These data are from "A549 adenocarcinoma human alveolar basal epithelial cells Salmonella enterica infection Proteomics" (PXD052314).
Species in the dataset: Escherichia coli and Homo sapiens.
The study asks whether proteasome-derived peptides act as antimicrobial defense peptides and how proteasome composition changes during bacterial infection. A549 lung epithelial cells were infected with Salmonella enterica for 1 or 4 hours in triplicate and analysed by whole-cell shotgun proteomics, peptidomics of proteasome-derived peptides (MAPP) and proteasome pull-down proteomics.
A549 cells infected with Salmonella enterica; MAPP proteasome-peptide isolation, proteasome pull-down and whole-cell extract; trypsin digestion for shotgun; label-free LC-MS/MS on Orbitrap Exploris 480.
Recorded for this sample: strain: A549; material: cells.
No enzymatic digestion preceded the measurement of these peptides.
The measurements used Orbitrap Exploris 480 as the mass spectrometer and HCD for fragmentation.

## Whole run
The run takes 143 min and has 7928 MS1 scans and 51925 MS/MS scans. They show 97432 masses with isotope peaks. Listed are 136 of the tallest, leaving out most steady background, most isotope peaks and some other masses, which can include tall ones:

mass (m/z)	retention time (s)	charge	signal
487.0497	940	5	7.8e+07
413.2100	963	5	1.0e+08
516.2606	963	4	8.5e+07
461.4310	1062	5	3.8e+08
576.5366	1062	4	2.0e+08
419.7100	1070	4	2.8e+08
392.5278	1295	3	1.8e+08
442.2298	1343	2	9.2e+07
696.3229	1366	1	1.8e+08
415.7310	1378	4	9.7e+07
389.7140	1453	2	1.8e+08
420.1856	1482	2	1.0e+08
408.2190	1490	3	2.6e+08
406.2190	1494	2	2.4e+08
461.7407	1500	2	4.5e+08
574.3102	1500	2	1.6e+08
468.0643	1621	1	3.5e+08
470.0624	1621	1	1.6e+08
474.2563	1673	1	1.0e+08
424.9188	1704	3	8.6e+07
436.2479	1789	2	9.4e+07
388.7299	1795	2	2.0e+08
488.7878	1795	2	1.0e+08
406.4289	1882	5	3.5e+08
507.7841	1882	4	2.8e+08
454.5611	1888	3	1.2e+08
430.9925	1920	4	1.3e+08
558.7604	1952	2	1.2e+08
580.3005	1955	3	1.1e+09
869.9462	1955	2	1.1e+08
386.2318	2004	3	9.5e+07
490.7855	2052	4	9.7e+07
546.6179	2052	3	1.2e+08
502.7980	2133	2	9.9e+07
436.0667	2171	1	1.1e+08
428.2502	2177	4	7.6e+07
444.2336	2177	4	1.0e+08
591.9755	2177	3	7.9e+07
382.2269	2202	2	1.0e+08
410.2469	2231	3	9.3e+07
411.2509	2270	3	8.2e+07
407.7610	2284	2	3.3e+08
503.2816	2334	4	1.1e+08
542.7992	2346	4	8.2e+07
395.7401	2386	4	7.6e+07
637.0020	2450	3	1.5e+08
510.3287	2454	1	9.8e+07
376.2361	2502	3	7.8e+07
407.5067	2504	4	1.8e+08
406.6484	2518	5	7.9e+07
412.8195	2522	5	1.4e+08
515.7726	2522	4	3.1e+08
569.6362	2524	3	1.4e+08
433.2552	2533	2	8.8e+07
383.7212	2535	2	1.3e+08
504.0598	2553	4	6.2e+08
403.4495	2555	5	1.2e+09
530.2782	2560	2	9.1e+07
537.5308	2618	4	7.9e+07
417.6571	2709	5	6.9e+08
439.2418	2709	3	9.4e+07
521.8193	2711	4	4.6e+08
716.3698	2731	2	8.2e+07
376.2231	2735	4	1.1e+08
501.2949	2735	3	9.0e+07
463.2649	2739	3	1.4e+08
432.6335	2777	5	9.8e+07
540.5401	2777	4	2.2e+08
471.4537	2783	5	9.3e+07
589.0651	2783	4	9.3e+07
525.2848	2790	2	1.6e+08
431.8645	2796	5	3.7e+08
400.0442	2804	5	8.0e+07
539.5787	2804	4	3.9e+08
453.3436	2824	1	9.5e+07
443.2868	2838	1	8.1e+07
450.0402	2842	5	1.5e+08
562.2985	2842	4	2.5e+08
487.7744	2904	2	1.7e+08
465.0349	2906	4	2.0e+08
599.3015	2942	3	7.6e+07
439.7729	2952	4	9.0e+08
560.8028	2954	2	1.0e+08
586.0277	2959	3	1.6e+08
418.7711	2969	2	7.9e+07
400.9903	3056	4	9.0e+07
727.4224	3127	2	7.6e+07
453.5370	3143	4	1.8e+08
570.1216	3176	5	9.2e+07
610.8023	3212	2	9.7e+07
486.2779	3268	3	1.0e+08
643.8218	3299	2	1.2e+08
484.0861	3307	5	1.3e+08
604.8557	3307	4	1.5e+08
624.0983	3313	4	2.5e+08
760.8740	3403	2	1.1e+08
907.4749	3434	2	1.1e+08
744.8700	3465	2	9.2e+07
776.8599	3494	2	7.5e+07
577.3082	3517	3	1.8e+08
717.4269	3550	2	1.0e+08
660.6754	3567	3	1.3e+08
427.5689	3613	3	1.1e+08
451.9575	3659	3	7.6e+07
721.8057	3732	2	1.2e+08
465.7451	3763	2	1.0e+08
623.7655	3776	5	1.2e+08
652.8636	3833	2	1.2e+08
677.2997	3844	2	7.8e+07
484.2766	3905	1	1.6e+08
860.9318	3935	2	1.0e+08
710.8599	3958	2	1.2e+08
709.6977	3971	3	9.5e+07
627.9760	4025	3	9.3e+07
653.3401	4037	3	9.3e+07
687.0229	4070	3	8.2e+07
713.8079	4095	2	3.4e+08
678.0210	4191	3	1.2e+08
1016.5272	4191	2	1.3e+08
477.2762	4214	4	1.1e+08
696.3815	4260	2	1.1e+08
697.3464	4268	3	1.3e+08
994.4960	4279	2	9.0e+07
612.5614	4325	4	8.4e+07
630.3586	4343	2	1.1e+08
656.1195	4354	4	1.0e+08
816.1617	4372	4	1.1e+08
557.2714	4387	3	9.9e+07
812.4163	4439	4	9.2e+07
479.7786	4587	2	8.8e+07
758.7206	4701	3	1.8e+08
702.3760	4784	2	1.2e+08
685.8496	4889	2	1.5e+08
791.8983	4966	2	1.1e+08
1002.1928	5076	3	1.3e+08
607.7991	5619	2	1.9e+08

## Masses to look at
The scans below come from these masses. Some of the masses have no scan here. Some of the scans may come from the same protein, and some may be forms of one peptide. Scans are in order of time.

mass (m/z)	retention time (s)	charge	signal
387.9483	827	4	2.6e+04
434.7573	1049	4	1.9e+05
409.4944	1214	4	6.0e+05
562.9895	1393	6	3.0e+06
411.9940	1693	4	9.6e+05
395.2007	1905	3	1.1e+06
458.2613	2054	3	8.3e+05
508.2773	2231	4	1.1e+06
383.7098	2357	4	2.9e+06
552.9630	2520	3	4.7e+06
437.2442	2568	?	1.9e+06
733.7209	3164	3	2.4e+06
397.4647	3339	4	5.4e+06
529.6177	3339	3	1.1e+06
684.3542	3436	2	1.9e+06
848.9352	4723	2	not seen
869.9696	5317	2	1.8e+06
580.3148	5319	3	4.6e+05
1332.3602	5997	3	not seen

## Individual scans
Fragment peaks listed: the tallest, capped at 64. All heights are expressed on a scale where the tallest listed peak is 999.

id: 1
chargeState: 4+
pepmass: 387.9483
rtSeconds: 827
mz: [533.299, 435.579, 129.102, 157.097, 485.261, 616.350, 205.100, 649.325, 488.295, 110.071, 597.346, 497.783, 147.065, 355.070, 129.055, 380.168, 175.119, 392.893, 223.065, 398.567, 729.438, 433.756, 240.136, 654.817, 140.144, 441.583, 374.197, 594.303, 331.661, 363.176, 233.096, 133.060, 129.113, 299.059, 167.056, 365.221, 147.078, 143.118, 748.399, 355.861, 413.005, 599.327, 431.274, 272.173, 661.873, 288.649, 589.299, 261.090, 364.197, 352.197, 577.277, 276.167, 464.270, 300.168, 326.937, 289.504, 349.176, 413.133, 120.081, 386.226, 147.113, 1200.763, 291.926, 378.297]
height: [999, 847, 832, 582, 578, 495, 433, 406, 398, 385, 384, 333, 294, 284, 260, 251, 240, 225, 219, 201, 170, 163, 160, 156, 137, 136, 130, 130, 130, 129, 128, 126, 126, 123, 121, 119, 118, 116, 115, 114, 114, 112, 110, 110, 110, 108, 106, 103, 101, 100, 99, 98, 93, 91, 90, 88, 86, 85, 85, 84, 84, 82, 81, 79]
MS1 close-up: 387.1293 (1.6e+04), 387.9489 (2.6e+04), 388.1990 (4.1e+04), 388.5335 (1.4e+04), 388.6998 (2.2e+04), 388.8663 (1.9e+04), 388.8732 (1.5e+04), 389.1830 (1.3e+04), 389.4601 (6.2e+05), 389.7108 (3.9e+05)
Assigned peaks: 120.081 [imm F], 129.113 [imm R], 175.119 [y1], 205.100 [b2], 272.173 [y2], 300.168 [b3-H2O], 365.221 [y6 2+], 599.327 [y5-NH3], 616.350 [y5], 729.438 [y6]
Assignment: GFLEEEDLKCLPR
Match probability: 80%
Protein: PRAME family member 18 (PRAMEF18, Q5VWM3), if the peptide is right

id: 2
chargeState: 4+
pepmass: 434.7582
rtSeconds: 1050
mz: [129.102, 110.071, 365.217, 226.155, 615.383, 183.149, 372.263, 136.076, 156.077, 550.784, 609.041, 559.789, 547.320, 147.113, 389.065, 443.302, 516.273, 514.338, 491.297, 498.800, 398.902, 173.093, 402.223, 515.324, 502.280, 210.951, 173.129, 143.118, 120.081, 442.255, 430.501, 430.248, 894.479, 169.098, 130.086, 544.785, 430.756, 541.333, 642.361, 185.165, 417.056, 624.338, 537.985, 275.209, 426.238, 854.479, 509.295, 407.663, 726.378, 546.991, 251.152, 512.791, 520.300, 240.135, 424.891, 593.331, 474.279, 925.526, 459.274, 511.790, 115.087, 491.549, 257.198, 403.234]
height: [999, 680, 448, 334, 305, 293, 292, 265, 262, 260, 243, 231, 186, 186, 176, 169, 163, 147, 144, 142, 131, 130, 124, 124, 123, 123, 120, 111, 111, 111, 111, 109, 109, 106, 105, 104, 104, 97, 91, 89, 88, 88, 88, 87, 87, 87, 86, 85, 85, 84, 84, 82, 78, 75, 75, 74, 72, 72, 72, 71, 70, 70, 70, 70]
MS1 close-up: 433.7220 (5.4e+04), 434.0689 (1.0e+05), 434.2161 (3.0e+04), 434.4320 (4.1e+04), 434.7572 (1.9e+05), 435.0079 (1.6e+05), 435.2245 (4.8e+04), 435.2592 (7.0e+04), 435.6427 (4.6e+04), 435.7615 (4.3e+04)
Assigned peaks: 129.102 [y1-H2O], 130.086 [y1-NH3], 147.113 [y1], 183.149 [a2], 240.135 [AAP internal], 257.198 [y2-H2O], 275.209 [y2], 372.263 [y3], 426.238 [EKPA internal], 430.248 [p-H2O 4+], 430.501 [p-NH3 4+], 430.756 [p-NH3 4+ isotope], 443.302 [y4], 509.295 [y14 3+], 511.790 [b9 2+], 514.338 [y5], 546.991 [y15 3+], 615.383 [y6], 726.378 [b6], 854.479 [b7]
Assignment: PITREEKPAVTAAPKK
Match probability: 99%
Protein: Alpha-crystallin B chain (CRYAB, P02511)

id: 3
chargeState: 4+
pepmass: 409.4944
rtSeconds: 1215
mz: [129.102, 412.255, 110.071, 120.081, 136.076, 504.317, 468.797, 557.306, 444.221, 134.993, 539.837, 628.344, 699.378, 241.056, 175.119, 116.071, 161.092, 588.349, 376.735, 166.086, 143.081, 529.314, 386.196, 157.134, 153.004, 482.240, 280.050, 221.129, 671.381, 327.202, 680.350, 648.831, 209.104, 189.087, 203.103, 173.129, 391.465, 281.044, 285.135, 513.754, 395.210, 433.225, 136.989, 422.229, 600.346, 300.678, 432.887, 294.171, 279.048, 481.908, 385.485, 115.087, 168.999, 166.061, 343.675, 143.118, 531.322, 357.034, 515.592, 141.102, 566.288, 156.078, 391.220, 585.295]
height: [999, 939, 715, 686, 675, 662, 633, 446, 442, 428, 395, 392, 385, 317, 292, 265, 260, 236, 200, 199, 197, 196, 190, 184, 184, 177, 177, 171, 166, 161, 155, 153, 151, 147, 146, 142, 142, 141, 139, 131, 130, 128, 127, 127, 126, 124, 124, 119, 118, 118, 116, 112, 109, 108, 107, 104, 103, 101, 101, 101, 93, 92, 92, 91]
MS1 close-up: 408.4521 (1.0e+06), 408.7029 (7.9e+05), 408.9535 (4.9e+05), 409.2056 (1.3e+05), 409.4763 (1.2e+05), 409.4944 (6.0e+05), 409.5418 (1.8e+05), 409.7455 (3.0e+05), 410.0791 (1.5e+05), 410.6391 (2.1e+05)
Assigned peaks: 110.071 [imm H], 175.119 [y1], 327.202 [y5 2+], 376.735 [y6 2+], 412.255 [y7 2+], 444.221 [b4], 468.797 [y8 2+], 504.317 [y9 2+], 529.314 [a5], 531.322 [y10-NH3 2+], 539.837 [y10 2+], 557.306 [b5], 600.346 [a6], 628.344 [b6], 671.381 [a7], 699.378 [b7]
Assignment: ERTGIAAIAVHGRKR
Match probability: 99%
Protein: tRNA-dihydrouridine(20) synthase [NAD(P)+]-like (DUS2, Q9NX74)

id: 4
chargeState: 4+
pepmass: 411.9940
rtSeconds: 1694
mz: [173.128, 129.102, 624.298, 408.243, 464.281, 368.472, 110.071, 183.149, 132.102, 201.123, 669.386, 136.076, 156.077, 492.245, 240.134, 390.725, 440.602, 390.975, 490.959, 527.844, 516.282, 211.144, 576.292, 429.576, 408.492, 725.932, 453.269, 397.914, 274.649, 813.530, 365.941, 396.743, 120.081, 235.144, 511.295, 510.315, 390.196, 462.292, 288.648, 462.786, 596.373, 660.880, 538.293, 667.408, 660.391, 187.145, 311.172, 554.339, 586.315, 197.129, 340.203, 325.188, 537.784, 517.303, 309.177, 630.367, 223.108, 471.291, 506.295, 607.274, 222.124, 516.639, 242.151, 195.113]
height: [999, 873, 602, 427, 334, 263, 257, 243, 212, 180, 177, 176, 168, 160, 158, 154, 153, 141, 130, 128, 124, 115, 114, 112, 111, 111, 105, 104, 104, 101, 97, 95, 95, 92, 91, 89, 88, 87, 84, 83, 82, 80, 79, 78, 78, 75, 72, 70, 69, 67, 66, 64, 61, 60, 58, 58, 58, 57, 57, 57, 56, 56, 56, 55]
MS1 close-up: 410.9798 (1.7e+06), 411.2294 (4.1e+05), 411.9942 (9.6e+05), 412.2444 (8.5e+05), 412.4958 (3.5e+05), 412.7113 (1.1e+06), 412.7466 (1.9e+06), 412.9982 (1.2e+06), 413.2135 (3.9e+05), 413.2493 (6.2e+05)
Assigned peaks: 110.071 [imm H], 156.077 [y1], 183.149 [a2], 211.144 [b2], 511.295 [y13 3+], 538.293 [b10-NH3 2+], 669.386 [y11 2+]
Assignment: LPPLTEAQKNKLRH
Match probability: 50%
Next best: PPLTEAQKNKLRHL - 10%

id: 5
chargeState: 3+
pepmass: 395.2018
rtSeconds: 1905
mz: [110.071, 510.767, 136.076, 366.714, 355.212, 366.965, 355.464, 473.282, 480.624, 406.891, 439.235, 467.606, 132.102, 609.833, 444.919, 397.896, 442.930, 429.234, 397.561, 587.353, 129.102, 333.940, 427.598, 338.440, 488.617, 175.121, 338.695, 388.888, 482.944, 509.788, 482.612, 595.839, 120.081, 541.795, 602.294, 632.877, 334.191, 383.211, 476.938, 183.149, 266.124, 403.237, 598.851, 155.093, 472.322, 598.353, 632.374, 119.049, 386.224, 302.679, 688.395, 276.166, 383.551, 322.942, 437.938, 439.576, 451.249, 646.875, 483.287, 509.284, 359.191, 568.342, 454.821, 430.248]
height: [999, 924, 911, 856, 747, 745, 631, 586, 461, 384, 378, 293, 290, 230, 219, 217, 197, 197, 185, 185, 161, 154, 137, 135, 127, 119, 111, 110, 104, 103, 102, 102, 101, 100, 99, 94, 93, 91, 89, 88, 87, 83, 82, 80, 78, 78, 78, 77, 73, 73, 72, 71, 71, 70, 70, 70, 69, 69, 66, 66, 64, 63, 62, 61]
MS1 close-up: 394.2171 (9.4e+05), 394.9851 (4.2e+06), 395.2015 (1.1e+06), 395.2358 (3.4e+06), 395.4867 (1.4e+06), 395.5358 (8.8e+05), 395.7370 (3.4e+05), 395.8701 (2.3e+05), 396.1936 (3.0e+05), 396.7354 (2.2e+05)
Assigned peaks: 136.076 [imm Y], 175.121 [y1], 276.166 [y2], 429.234 [y6 2+], 439.235 [y3], 510.767 [y7 2+], 602.294 [y4]
Assignment: YYRVYYTR
Match probability: 99%
Protein: Golgi resident protein GCP60 (ACBD3, Q9H3P7)

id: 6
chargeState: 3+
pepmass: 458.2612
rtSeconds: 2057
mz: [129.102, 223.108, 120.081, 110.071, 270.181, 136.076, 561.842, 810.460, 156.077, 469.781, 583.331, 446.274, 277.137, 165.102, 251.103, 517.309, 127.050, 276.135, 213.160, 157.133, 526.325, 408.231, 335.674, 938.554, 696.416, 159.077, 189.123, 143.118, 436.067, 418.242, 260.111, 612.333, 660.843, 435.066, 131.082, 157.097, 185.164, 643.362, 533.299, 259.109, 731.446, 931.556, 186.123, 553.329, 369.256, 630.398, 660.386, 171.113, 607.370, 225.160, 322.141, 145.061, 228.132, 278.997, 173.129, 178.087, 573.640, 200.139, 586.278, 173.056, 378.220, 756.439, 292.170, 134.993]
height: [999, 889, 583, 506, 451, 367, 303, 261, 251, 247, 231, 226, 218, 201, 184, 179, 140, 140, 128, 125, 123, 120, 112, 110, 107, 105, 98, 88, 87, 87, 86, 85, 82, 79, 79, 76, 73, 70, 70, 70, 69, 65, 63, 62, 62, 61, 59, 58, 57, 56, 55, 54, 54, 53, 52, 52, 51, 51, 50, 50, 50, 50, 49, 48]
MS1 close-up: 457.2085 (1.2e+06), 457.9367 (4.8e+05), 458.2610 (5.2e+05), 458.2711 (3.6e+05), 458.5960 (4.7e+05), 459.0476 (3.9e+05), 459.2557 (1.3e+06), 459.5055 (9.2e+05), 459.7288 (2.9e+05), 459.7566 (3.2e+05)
Assigned peaks: 110.071 [imm H], 136.076 [imm Y], 143.118 [GI-CO internal], 171.113 [GI internal], 186.123 [y3-H2O 2+], 200.139 [NI-CO internal], 223.108 [a2], 228.132 [NI internal], 251.103 [b2], 292.170 [y5 2+], 322.141 [b3], 446.274 [y4], 469.781 [y8 2+], 526.325 [y9 2+], 553.329 [y10-NH3 2+], 561.842 [y10 2+], 583.331 [y5], 696.416 [y6], 810.460 [y7], 938.554 [y8]
Assignment: SYAIKNIHGIRT
Match probability: 99%
Protein: Dynamin-1 (DNM1, Q05193) (or a close relative)

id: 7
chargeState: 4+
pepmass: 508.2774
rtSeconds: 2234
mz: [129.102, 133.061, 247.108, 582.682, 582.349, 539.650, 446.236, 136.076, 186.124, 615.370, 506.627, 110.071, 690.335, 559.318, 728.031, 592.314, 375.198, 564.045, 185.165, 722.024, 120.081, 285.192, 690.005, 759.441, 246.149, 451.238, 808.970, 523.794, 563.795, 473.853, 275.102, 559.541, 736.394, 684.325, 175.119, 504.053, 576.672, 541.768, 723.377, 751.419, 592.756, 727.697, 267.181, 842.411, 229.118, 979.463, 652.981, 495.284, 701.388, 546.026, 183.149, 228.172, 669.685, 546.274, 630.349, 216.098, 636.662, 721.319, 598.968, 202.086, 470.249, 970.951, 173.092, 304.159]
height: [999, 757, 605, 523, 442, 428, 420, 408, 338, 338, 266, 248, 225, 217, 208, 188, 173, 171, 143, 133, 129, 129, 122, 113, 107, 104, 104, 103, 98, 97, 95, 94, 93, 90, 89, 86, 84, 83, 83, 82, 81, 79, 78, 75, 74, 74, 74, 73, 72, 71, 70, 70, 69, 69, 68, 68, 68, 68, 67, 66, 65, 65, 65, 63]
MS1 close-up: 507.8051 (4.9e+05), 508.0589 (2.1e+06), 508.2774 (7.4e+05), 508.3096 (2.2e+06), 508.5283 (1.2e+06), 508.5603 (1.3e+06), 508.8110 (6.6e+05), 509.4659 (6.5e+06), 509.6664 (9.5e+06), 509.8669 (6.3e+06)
Assigned peaks: 175.119 [y1], 216.098 [b2], 304.159 [y2], 375.198 [y3], 446.236 [y4], 559.318 [y5], 630.349 [y6], 701.388 [y7], 736.394 [b14 2+]
Assignment: SQKDIDGKKDITAALAAER
Match probability: 90%
Protein: Dynamin-1 (DNM1, Q05193)

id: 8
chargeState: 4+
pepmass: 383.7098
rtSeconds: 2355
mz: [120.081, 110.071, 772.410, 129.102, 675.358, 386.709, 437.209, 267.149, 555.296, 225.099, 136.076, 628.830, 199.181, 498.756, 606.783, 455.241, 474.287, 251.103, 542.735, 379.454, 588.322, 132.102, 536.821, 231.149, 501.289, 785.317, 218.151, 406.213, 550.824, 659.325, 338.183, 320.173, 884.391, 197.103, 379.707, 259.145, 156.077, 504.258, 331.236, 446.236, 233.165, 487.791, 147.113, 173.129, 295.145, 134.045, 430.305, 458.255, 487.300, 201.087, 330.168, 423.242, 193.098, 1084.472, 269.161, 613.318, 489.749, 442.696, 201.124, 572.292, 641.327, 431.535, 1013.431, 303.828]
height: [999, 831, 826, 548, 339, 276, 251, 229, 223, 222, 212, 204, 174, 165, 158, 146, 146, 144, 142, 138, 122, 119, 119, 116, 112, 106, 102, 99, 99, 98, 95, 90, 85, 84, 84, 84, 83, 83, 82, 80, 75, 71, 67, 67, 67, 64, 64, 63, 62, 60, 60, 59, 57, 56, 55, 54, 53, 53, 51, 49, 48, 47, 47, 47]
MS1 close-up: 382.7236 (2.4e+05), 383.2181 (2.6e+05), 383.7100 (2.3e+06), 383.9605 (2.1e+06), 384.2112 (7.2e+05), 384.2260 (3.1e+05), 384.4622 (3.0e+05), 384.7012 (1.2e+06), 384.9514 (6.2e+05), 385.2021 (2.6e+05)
Assigned peaks: 110.071 [imm H], 120.081 [imm F], 132.102 [y1], 136.076 [imm Y], 173.129 [LS-CO internal], 197.103 [SH-CO internal], 201.124 [LS internal], 225.099 [SH internal], 251.103 [SY internal], 259.145 [b2-NH3], 267.149 [FF-CO internal], 269.161 [y2], 295.145 [FF internal], 303.828 [y7 3+], 320.173 [YR internal], 338.183 [y5 2+], 379.454 [p-NH3 4+], 379.707 [p-NH3 4+ isotope], 386.709 [y6 2+], 406.213 [b3-NH3], 423.242 [b3], 446.236 [y7-H2O 2+], 455.241 [y7 2+], 489.749 [y8-H2O 2+], 498.756 [y8 2+], 504.258 [PSYR internal], 555.296 [y9 2+], 588.322 [y4], 628.830 [y10 2+], 675.358 [y5], 772.410 [y6]
Assignment: KFFLSHPSYRHL
Match probability: 99%
Protein: Dynamin-1 (DNM1, Q05193)

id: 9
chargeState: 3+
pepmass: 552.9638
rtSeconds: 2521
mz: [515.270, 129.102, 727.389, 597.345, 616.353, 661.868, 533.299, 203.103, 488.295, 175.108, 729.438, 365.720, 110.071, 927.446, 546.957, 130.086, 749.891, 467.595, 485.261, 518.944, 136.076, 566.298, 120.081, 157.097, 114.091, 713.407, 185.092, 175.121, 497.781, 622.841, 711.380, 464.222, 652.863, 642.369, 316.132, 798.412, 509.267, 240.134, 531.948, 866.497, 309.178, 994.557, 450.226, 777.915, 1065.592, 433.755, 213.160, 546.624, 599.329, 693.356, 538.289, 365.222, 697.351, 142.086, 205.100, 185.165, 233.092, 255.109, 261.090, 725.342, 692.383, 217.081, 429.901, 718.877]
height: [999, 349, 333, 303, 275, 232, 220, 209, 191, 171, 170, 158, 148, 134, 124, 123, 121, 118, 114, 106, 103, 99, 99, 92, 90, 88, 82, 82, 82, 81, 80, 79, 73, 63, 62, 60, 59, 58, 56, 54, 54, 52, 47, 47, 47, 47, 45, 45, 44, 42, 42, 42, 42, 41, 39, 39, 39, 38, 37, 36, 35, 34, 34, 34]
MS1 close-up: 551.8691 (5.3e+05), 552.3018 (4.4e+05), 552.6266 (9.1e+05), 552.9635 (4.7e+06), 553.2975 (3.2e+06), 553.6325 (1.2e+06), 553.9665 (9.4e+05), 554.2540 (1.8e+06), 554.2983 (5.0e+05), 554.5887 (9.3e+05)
Assigned peaks: 114.091 [a1], 142.086 [b1], 365.720 [y6 2+], 467.595 [y12 3+], 546.957 [p-H2O 3+], 566.298 [y10 2+], 622.841 [y11 2+], 642.369 [y5-NH3], 692.383 [y12-NH3 2+], 711.380 [b6], 713.407 [y6-NH3], 749.891 [y13-NH3 2+], 798.412 [b7], 927.446 [b8]
Assignment: (ac)-VDRLANSEANTRRI
Match probability: 99%
Protein: Pleckstrin homology domain-containing family F member 2 (PLEKHF2, Q9H8W4)

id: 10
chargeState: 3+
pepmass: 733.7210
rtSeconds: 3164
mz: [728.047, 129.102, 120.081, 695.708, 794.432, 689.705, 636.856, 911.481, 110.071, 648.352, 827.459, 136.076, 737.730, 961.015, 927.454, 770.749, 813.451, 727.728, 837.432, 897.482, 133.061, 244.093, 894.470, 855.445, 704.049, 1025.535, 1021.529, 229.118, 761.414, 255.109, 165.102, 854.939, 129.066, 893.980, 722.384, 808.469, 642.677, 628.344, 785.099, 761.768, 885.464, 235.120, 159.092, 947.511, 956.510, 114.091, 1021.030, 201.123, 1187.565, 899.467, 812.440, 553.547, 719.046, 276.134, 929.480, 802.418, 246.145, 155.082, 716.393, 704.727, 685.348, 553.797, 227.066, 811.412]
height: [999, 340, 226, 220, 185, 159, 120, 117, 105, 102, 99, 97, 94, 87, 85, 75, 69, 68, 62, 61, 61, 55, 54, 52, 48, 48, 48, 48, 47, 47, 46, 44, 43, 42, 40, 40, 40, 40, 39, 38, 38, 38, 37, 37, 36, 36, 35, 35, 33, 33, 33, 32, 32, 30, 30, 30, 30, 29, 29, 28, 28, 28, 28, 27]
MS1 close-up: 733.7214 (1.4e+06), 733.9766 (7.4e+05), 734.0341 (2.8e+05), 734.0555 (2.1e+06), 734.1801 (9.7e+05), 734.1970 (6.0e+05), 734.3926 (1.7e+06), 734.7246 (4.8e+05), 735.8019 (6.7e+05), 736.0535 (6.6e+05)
Compared with scan 9, the neutral mass is about 542.27 Da heavier. Recurring here: scan 9's b8. Moved by the same mass, divided by the ion's charge: scan 9's y6 2+ to 636.856 (y11 2+ here), y10 2+ to 837.432 (y15 2+ here), y11 2+ to 893.980 (y16 2+ here), y12 3+ to 648.352 (y17 3+ here).
Assigned peaks: 114.091 [a1], 133.061 [y1], 201.123 [IS internal], 229.118 [a2], 244.093 [y2-H2O], 628.344 [y11-NH3 2+], 636.856 [y11 2+], 648.352 [y17 3+], 685.348 [b12 2+], 728.047 [p-NH3 3+], 813.451 [y7-NH3], 837.432 [y15 2+], 854.939 [b15-NH3 2+], 855.445 [b15-NH3 2+ isotope], 885.464 [y16-NH3 2+], 893.980 [y16 2+], 911.481 [b16-NH3 2+], 927.454 [b8], 961.015 [b17-NH3 2+], 1021.030 [y18-NH3 2+], 1021.529 [y18-NH3 2+ isotope], 1025.535 [b18-NH3 2+]
Assignment: (ac)-VDRLANSEANTRRISIVEN
Match probability: 90%
Protein: Pleckstrin homology domain-containing family F member 2 (PLEKHF2, Q9H8W4)

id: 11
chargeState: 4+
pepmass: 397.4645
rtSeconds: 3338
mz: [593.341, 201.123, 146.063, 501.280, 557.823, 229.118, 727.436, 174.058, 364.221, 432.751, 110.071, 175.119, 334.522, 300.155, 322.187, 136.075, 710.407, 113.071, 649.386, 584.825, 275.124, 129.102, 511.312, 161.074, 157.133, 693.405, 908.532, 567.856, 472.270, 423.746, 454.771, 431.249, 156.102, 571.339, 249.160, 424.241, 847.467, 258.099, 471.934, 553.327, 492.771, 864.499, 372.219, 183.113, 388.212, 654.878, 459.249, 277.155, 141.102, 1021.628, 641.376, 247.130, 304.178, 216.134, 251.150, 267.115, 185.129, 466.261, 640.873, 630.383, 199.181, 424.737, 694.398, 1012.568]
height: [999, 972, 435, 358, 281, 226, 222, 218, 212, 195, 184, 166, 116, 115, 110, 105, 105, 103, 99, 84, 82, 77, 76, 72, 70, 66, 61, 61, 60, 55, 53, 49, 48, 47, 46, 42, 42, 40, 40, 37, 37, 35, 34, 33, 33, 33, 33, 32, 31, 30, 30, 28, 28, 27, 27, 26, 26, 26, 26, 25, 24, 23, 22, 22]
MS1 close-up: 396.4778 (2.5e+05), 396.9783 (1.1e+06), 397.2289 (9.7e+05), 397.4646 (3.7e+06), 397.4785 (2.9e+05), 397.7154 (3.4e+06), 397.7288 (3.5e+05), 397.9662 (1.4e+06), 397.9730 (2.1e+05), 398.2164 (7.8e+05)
Assigned peaks: 110.071 [imm H], 146.063 [a1], 157.133 [IA-CO internal], 174.058 [b1], 175.119 [y1], 185.129 [IA internal], 201.123 [DI-CO internal], 229.118 [DI internal], 247.130 [HH-CO internal], 251.150 [IH internal], 275.124 [HH internal], 300.155 [DIA internal], 322.187 [AIH internal], 334.522 [y7 3+], 364.221 [y5 2+], 372.219 [y8 3+], 388.212 [IHH internal], 424.241 [y6-NH3 2+], 432.751 [y6 2+], 459.249 [AIHH internal], 471.934 [y11 3+], 472.270 [y11 3+ isotope], 492.771 [y7-NH3 2+], 501.280 [y7 2+], 553.327 [PWIR internal], 557.823 [y8 2+], 584.825 [y9-NH3 2+], 593.341 [y9 2+], 630.383 [y4], 710.407 [y5-NH3], 727.436 [y5], 847.467 [y6-NH3], 864.499 [y6]
Assignment: (ac)-MDIAIHHPWIRR
Match probability: 99%
Protein: Alpha-crystallin B chain (CRYAB, P02511)

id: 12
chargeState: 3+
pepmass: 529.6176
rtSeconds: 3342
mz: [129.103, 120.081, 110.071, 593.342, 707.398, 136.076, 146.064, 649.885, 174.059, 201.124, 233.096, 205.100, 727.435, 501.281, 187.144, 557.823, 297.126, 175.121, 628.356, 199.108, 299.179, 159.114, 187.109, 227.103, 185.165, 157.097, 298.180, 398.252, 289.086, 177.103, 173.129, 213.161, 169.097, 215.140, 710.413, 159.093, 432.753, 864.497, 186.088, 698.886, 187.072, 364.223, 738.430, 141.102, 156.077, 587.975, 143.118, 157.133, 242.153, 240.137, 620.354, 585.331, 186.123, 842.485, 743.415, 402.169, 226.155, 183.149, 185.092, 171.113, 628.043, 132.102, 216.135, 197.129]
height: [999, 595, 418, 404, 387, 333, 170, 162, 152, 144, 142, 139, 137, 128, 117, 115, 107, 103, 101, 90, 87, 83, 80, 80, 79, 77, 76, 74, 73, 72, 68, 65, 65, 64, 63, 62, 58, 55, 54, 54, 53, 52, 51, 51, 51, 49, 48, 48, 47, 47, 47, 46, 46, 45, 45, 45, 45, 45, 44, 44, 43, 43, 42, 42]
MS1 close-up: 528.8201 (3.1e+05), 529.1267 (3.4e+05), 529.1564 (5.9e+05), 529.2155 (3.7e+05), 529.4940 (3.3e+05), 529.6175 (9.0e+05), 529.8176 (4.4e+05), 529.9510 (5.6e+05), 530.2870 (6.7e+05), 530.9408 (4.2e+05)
The same neutral mass as scan 11, at another charge and at about the same time. Shared peaks include that scan's y1, y5, y5 2+, y6, y6 2+, y7 2+, y8 2+ and y9 2+.
Assigned peaks: 110.071 [imm H], 146.064 [a1], 159.093 [imm W], 174.059 [b1], 175.121 [y1], 289.086 [b2], 364.223 [y5 2+], 402.169 [b3], 432.753 [y6 2+], 501.281 [y7 2+], 557.823 [y8 2+], 593.342 [y9 2+], 649.885 [y10 2+], 698.886 [y11-NH3 2+], 707.398 [y11 2+], 710.413 [y5-NH3], 727.435 [y5], 864.497 [y6]
Assignment: (ac)-MDIAIHHPWIRR
Match probability: 99%
Protein: Alpha-crystallin B chain (CRYAB, P02511)

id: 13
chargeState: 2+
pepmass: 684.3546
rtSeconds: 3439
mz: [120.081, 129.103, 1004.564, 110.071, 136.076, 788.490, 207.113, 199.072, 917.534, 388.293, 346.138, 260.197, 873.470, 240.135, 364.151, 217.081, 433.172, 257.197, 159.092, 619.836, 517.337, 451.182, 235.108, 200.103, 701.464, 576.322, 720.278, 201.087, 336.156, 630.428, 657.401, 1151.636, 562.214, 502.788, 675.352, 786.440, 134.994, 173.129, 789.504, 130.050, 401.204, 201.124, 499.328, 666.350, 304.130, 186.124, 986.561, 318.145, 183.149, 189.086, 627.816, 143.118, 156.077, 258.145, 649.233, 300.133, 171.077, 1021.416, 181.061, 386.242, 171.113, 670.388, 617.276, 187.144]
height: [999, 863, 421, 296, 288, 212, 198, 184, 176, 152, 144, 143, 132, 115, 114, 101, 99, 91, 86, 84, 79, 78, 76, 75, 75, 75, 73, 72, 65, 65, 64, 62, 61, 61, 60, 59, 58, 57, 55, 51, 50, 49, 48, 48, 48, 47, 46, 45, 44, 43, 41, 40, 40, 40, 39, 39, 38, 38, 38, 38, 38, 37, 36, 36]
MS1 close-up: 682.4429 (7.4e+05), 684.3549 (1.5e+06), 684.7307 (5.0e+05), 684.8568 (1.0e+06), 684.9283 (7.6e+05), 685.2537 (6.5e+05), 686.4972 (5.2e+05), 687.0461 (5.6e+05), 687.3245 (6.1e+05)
Assigned peaks: 120.081 [imm F], 130.050 [b1], 189.086 [a2], 199.072 [b2-H2O], 207.113 [SF-CO internal], 217.081 [b2], 235.108 [SF internal], 240.135 [EK-H2O internal], 257.197 [KK internal], 258.145 [EK internal], 260.197 [y2], 336.156 [a3], 346.138 [b3-H2O], 364.151 [b3], 386.242 [EKK internal], 388.293 [y3], 401.204 [ESAL internal], 433.172 [b4-H2O], 451.182 [b4], 499.328 [y4-H2O], 502.788 [y9 2+], 517.337 [y4], 562.214 [b5-H2O], 576.322 [y10 2+], 619.836 [y11 2+], 630.428 [y5], 675.352 [p-H2O 2+], 701.464 [y6], 720.278 [b7-H2O], 788.490 [y7], 917.534 [y8], 986.561 [y9-H2O], 1004.564 [y9], 1151.636 [y10]
Assignment: (ac)-SSFSESALEKKL
Match probability: 99%
Protein: Regulation of nuclear pre-mRNA domain-containing protein 1B (RPRD1B, Q9NQG5)

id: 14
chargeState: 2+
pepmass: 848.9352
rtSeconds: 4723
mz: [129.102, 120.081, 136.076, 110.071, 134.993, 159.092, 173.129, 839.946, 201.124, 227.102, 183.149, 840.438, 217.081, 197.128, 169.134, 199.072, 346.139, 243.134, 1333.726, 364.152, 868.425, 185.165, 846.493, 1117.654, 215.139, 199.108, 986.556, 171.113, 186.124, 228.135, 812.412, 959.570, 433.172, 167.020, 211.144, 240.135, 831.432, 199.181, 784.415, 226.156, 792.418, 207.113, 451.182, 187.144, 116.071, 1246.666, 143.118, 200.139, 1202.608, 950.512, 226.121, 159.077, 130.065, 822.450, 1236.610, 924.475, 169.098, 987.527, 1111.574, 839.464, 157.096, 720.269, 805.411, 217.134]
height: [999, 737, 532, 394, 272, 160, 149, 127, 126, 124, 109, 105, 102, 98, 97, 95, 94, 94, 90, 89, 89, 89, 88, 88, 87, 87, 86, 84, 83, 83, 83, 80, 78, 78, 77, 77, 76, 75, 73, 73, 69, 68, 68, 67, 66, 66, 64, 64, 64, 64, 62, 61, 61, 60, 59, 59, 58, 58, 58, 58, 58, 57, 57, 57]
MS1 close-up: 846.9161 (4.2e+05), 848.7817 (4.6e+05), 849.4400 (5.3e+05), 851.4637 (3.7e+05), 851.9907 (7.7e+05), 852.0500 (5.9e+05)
Compared with scan 13, the neutral mass is about 329.16 Da heavier. The peaks in common include that scan's b2, b3 and b4. Moved by the same mass, divided by the ion's charge: scan 13's y4 to 846.493 (y7 here), y5 to 959.570 (y8 here), y7 to 1117.654 (y10 here), y9 to 1333.726 (y12 here), y11 2+ to 784.415 (y14 2+ here).
Assigned peaks: 120.081 [imm F], 199.072 [b2-H2O], 217.081 [b2], 243.134 [y2-H2O], 346.139 [b3-H2O], 364.152 [b3], 433.172 [b4-H2O], 451.182 [b4], 784.415 [y14 2+], 839.946 [p-H2O 2+], 840.438 [p-NH3 2+], 846.493 [y7], 959.570 [y8], 1117.654 [y10], 1236.610 [b11], 1246.666 [y11], 1333.726 [y12]
Assignment: (ac)-SSFSESALEKKLSEL
Match probability: 99%
Protein: Regulation of nuclear pre-mRNA domain-containing protein 1B (RPRD1B, Q9NQG5)

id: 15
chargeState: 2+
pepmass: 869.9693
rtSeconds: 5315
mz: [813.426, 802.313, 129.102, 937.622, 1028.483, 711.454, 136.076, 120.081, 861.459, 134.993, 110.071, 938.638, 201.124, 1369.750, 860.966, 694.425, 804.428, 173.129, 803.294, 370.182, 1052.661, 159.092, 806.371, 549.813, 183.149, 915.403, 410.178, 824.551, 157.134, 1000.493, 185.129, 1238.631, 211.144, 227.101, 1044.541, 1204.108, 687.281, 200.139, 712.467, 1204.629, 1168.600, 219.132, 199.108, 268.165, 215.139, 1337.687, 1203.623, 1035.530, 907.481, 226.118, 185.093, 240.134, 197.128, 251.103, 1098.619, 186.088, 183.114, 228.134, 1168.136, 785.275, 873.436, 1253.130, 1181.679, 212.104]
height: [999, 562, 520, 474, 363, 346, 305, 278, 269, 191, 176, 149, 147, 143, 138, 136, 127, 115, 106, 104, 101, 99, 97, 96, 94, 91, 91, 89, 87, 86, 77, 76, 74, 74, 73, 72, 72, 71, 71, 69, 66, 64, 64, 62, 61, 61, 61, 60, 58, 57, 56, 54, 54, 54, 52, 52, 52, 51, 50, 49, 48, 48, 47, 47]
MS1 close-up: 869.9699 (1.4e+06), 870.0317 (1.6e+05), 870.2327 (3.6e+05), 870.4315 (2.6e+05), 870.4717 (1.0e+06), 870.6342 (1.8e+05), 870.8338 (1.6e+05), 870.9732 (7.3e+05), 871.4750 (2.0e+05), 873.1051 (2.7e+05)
Assigned peaks: 186.088 [a2], 370.182 [b3], 410.178 [b4-NH3], 687.281 [b6], 694.425 [y6-NH3], 711.454 [y6], 785.275 [b7-NH3], 802.313 [b7], 804.428 [b14 2+], 824.551 [y7], 860.966 [p-H2O 2+], 861.459 [p-NH3 2+], 915.403 [b8], 937.622 [y8], 1000.493 [a9], 1028.483 [b9], 1052.661 [y9], 1181.679 [y10], 1238.631 [b11], 1337.687 [b12], 1369.750 [y12]
Assignment: (ac)-GNRGMEDLIPLVNRL
Match probability: 99%
Protein: Dynamin-1 (DNM1, Q05193)

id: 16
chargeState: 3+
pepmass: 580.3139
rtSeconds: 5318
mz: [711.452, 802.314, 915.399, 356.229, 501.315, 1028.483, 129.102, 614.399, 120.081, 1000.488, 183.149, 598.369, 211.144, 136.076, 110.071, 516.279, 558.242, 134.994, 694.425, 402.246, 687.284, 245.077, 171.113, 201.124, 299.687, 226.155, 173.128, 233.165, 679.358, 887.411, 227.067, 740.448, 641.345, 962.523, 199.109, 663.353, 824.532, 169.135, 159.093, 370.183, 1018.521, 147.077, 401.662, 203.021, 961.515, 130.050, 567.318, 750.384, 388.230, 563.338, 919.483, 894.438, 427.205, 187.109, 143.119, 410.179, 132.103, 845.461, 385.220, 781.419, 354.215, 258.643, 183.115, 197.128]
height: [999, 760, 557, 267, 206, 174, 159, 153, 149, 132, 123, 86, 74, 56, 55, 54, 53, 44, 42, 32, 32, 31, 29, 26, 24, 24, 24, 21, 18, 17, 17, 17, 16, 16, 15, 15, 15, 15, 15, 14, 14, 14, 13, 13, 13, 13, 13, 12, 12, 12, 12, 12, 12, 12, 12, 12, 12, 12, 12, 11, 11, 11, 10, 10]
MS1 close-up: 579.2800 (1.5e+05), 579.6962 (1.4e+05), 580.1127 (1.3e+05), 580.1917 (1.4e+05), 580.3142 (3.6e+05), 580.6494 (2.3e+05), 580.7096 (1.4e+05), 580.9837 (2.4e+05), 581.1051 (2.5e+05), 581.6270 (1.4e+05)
Same neutral mass as scan 15, at another charge and at about the same time. The peaks in common include scan 15's b3, b6, b7, b8, b9, y6 and y7.
Assigned peaks: 132.103 [y1], 183.149 [IP-CO internal], 211.144 [IP internal], 227.067 [ED-H2O internal], 245.077 [ED internal], 356.229 [y6 2+], 370.183 [b3], 385.220 [y3-NH3], 401.662 [b7 2+], 402.246 [y3], 410.179 [b4-NH3], 427.205 [b4], 501.315 [y4], 558.242 [b5], 614.399 [y5], 687.284 [b6], 694.425 [y6-NH3], 711.452 [y6], 802.314 [b7], 824.532 [y7], 915.399 [b8], 1000.488 [a9], 1028.483 [b9]
Assignment: (ac)-GNRGMEDLIPLVNRL
Match probability: 99%
Protein: Dynamin-1 (DNM1, Q05193)

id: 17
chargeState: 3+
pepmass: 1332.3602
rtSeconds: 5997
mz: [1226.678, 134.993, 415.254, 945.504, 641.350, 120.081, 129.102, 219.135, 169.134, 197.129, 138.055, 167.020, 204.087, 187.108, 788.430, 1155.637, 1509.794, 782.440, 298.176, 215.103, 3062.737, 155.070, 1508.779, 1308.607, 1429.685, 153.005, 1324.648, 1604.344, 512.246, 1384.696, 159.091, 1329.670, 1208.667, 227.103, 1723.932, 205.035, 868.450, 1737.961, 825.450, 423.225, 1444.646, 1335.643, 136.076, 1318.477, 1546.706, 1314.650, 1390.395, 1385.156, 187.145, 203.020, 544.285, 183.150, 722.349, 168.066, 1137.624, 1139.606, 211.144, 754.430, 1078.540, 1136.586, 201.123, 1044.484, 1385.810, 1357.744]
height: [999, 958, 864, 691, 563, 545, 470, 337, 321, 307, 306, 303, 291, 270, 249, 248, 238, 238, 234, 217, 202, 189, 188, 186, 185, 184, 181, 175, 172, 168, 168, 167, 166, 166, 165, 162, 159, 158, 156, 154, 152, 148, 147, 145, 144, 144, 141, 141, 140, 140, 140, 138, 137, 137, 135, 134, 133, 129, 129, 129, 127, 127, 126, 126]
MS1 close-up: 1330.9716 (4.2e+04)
Assigned peaks: no ion series assigned
Assignment: unidentified

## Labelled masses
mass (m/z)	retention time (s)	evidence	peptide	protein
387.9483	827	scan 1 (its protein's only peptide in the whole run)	GFLEEEDLKCLPR (uncertain)	PRAMEF18, if the peptide is right (rests on one peptide)
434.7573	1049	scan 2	PITREEKPAVTAAPKK	CRYAB
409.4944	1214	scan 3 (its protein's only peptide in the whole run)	ERTGIAAIAVHGRKR	DUS2 (rests on one peptide)
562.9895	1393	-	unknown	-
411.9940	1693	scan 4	LPPLTEAQKNKLRH (uncertain)	-
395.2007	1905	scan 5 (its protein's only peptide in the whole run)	YYRVYYTR	ACBD3 (rests on one peptide)
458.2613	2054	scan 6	SYAIKNIHGIRT	DNM1 (or a close relative)
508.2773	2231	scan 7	SQKDIDGKKDITAALAAER	DNM1
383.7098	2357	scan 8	KFFLSHPSYRHL	DNM1
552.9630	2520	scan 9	(ac)-VDRLANSEANTRRI	PLEKHF2
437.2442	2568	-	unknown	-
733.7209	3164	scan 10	(ac)-VDRLANSEANTRRISIVEN	PLEKHF2
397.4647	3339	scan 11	(ac)-MDIAIHHPWIRR	CRYAB
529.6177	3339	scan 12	(ac)-MDIAIHHPWIRR	CRYAB
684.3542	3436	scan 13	(ac)-SSFSESALEKKL	RPRD1B
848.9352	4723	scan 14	(ac)-SSFSESALEKKLSEL	RPRD1B
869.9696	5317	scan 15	(ac)-GNRGMEDLIPLVNRL	DNM1
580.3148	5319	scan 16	(ac)-GNRGMEDLIPLVNRL	DNM1
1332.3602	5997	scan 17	unknown	-

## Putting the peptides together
- Scans 2, 11 and 12: 2 peptides of Alpha-crystallin B chain (CRYAB, P02511). These scans cover residues 1-12 and 160-175 of its 175 residues.
- Scans 6, 7, 8, 15 and 16: 4 peptides of Dynamin-1 (DNM1, Q05193). These scans cover residues 2-16, 238-268 and 389-400 of its 864 residues. 1 of the peptides could also come from a close relative.
- Scans 9 and 10: 2 peptides of Pleckstrin homology domain-containing family F member 2 (PLEKHF2, Q9H8W4). These scans cover residues 2-20 of its 249 residues.
- Scans 13 and 14: 2 peptides of Regulation of nuclear pre-mRNA domain-containing protein 1B (RPRD1B, Q9NQG5). These scans cover residues 2-16 of its 326 residues.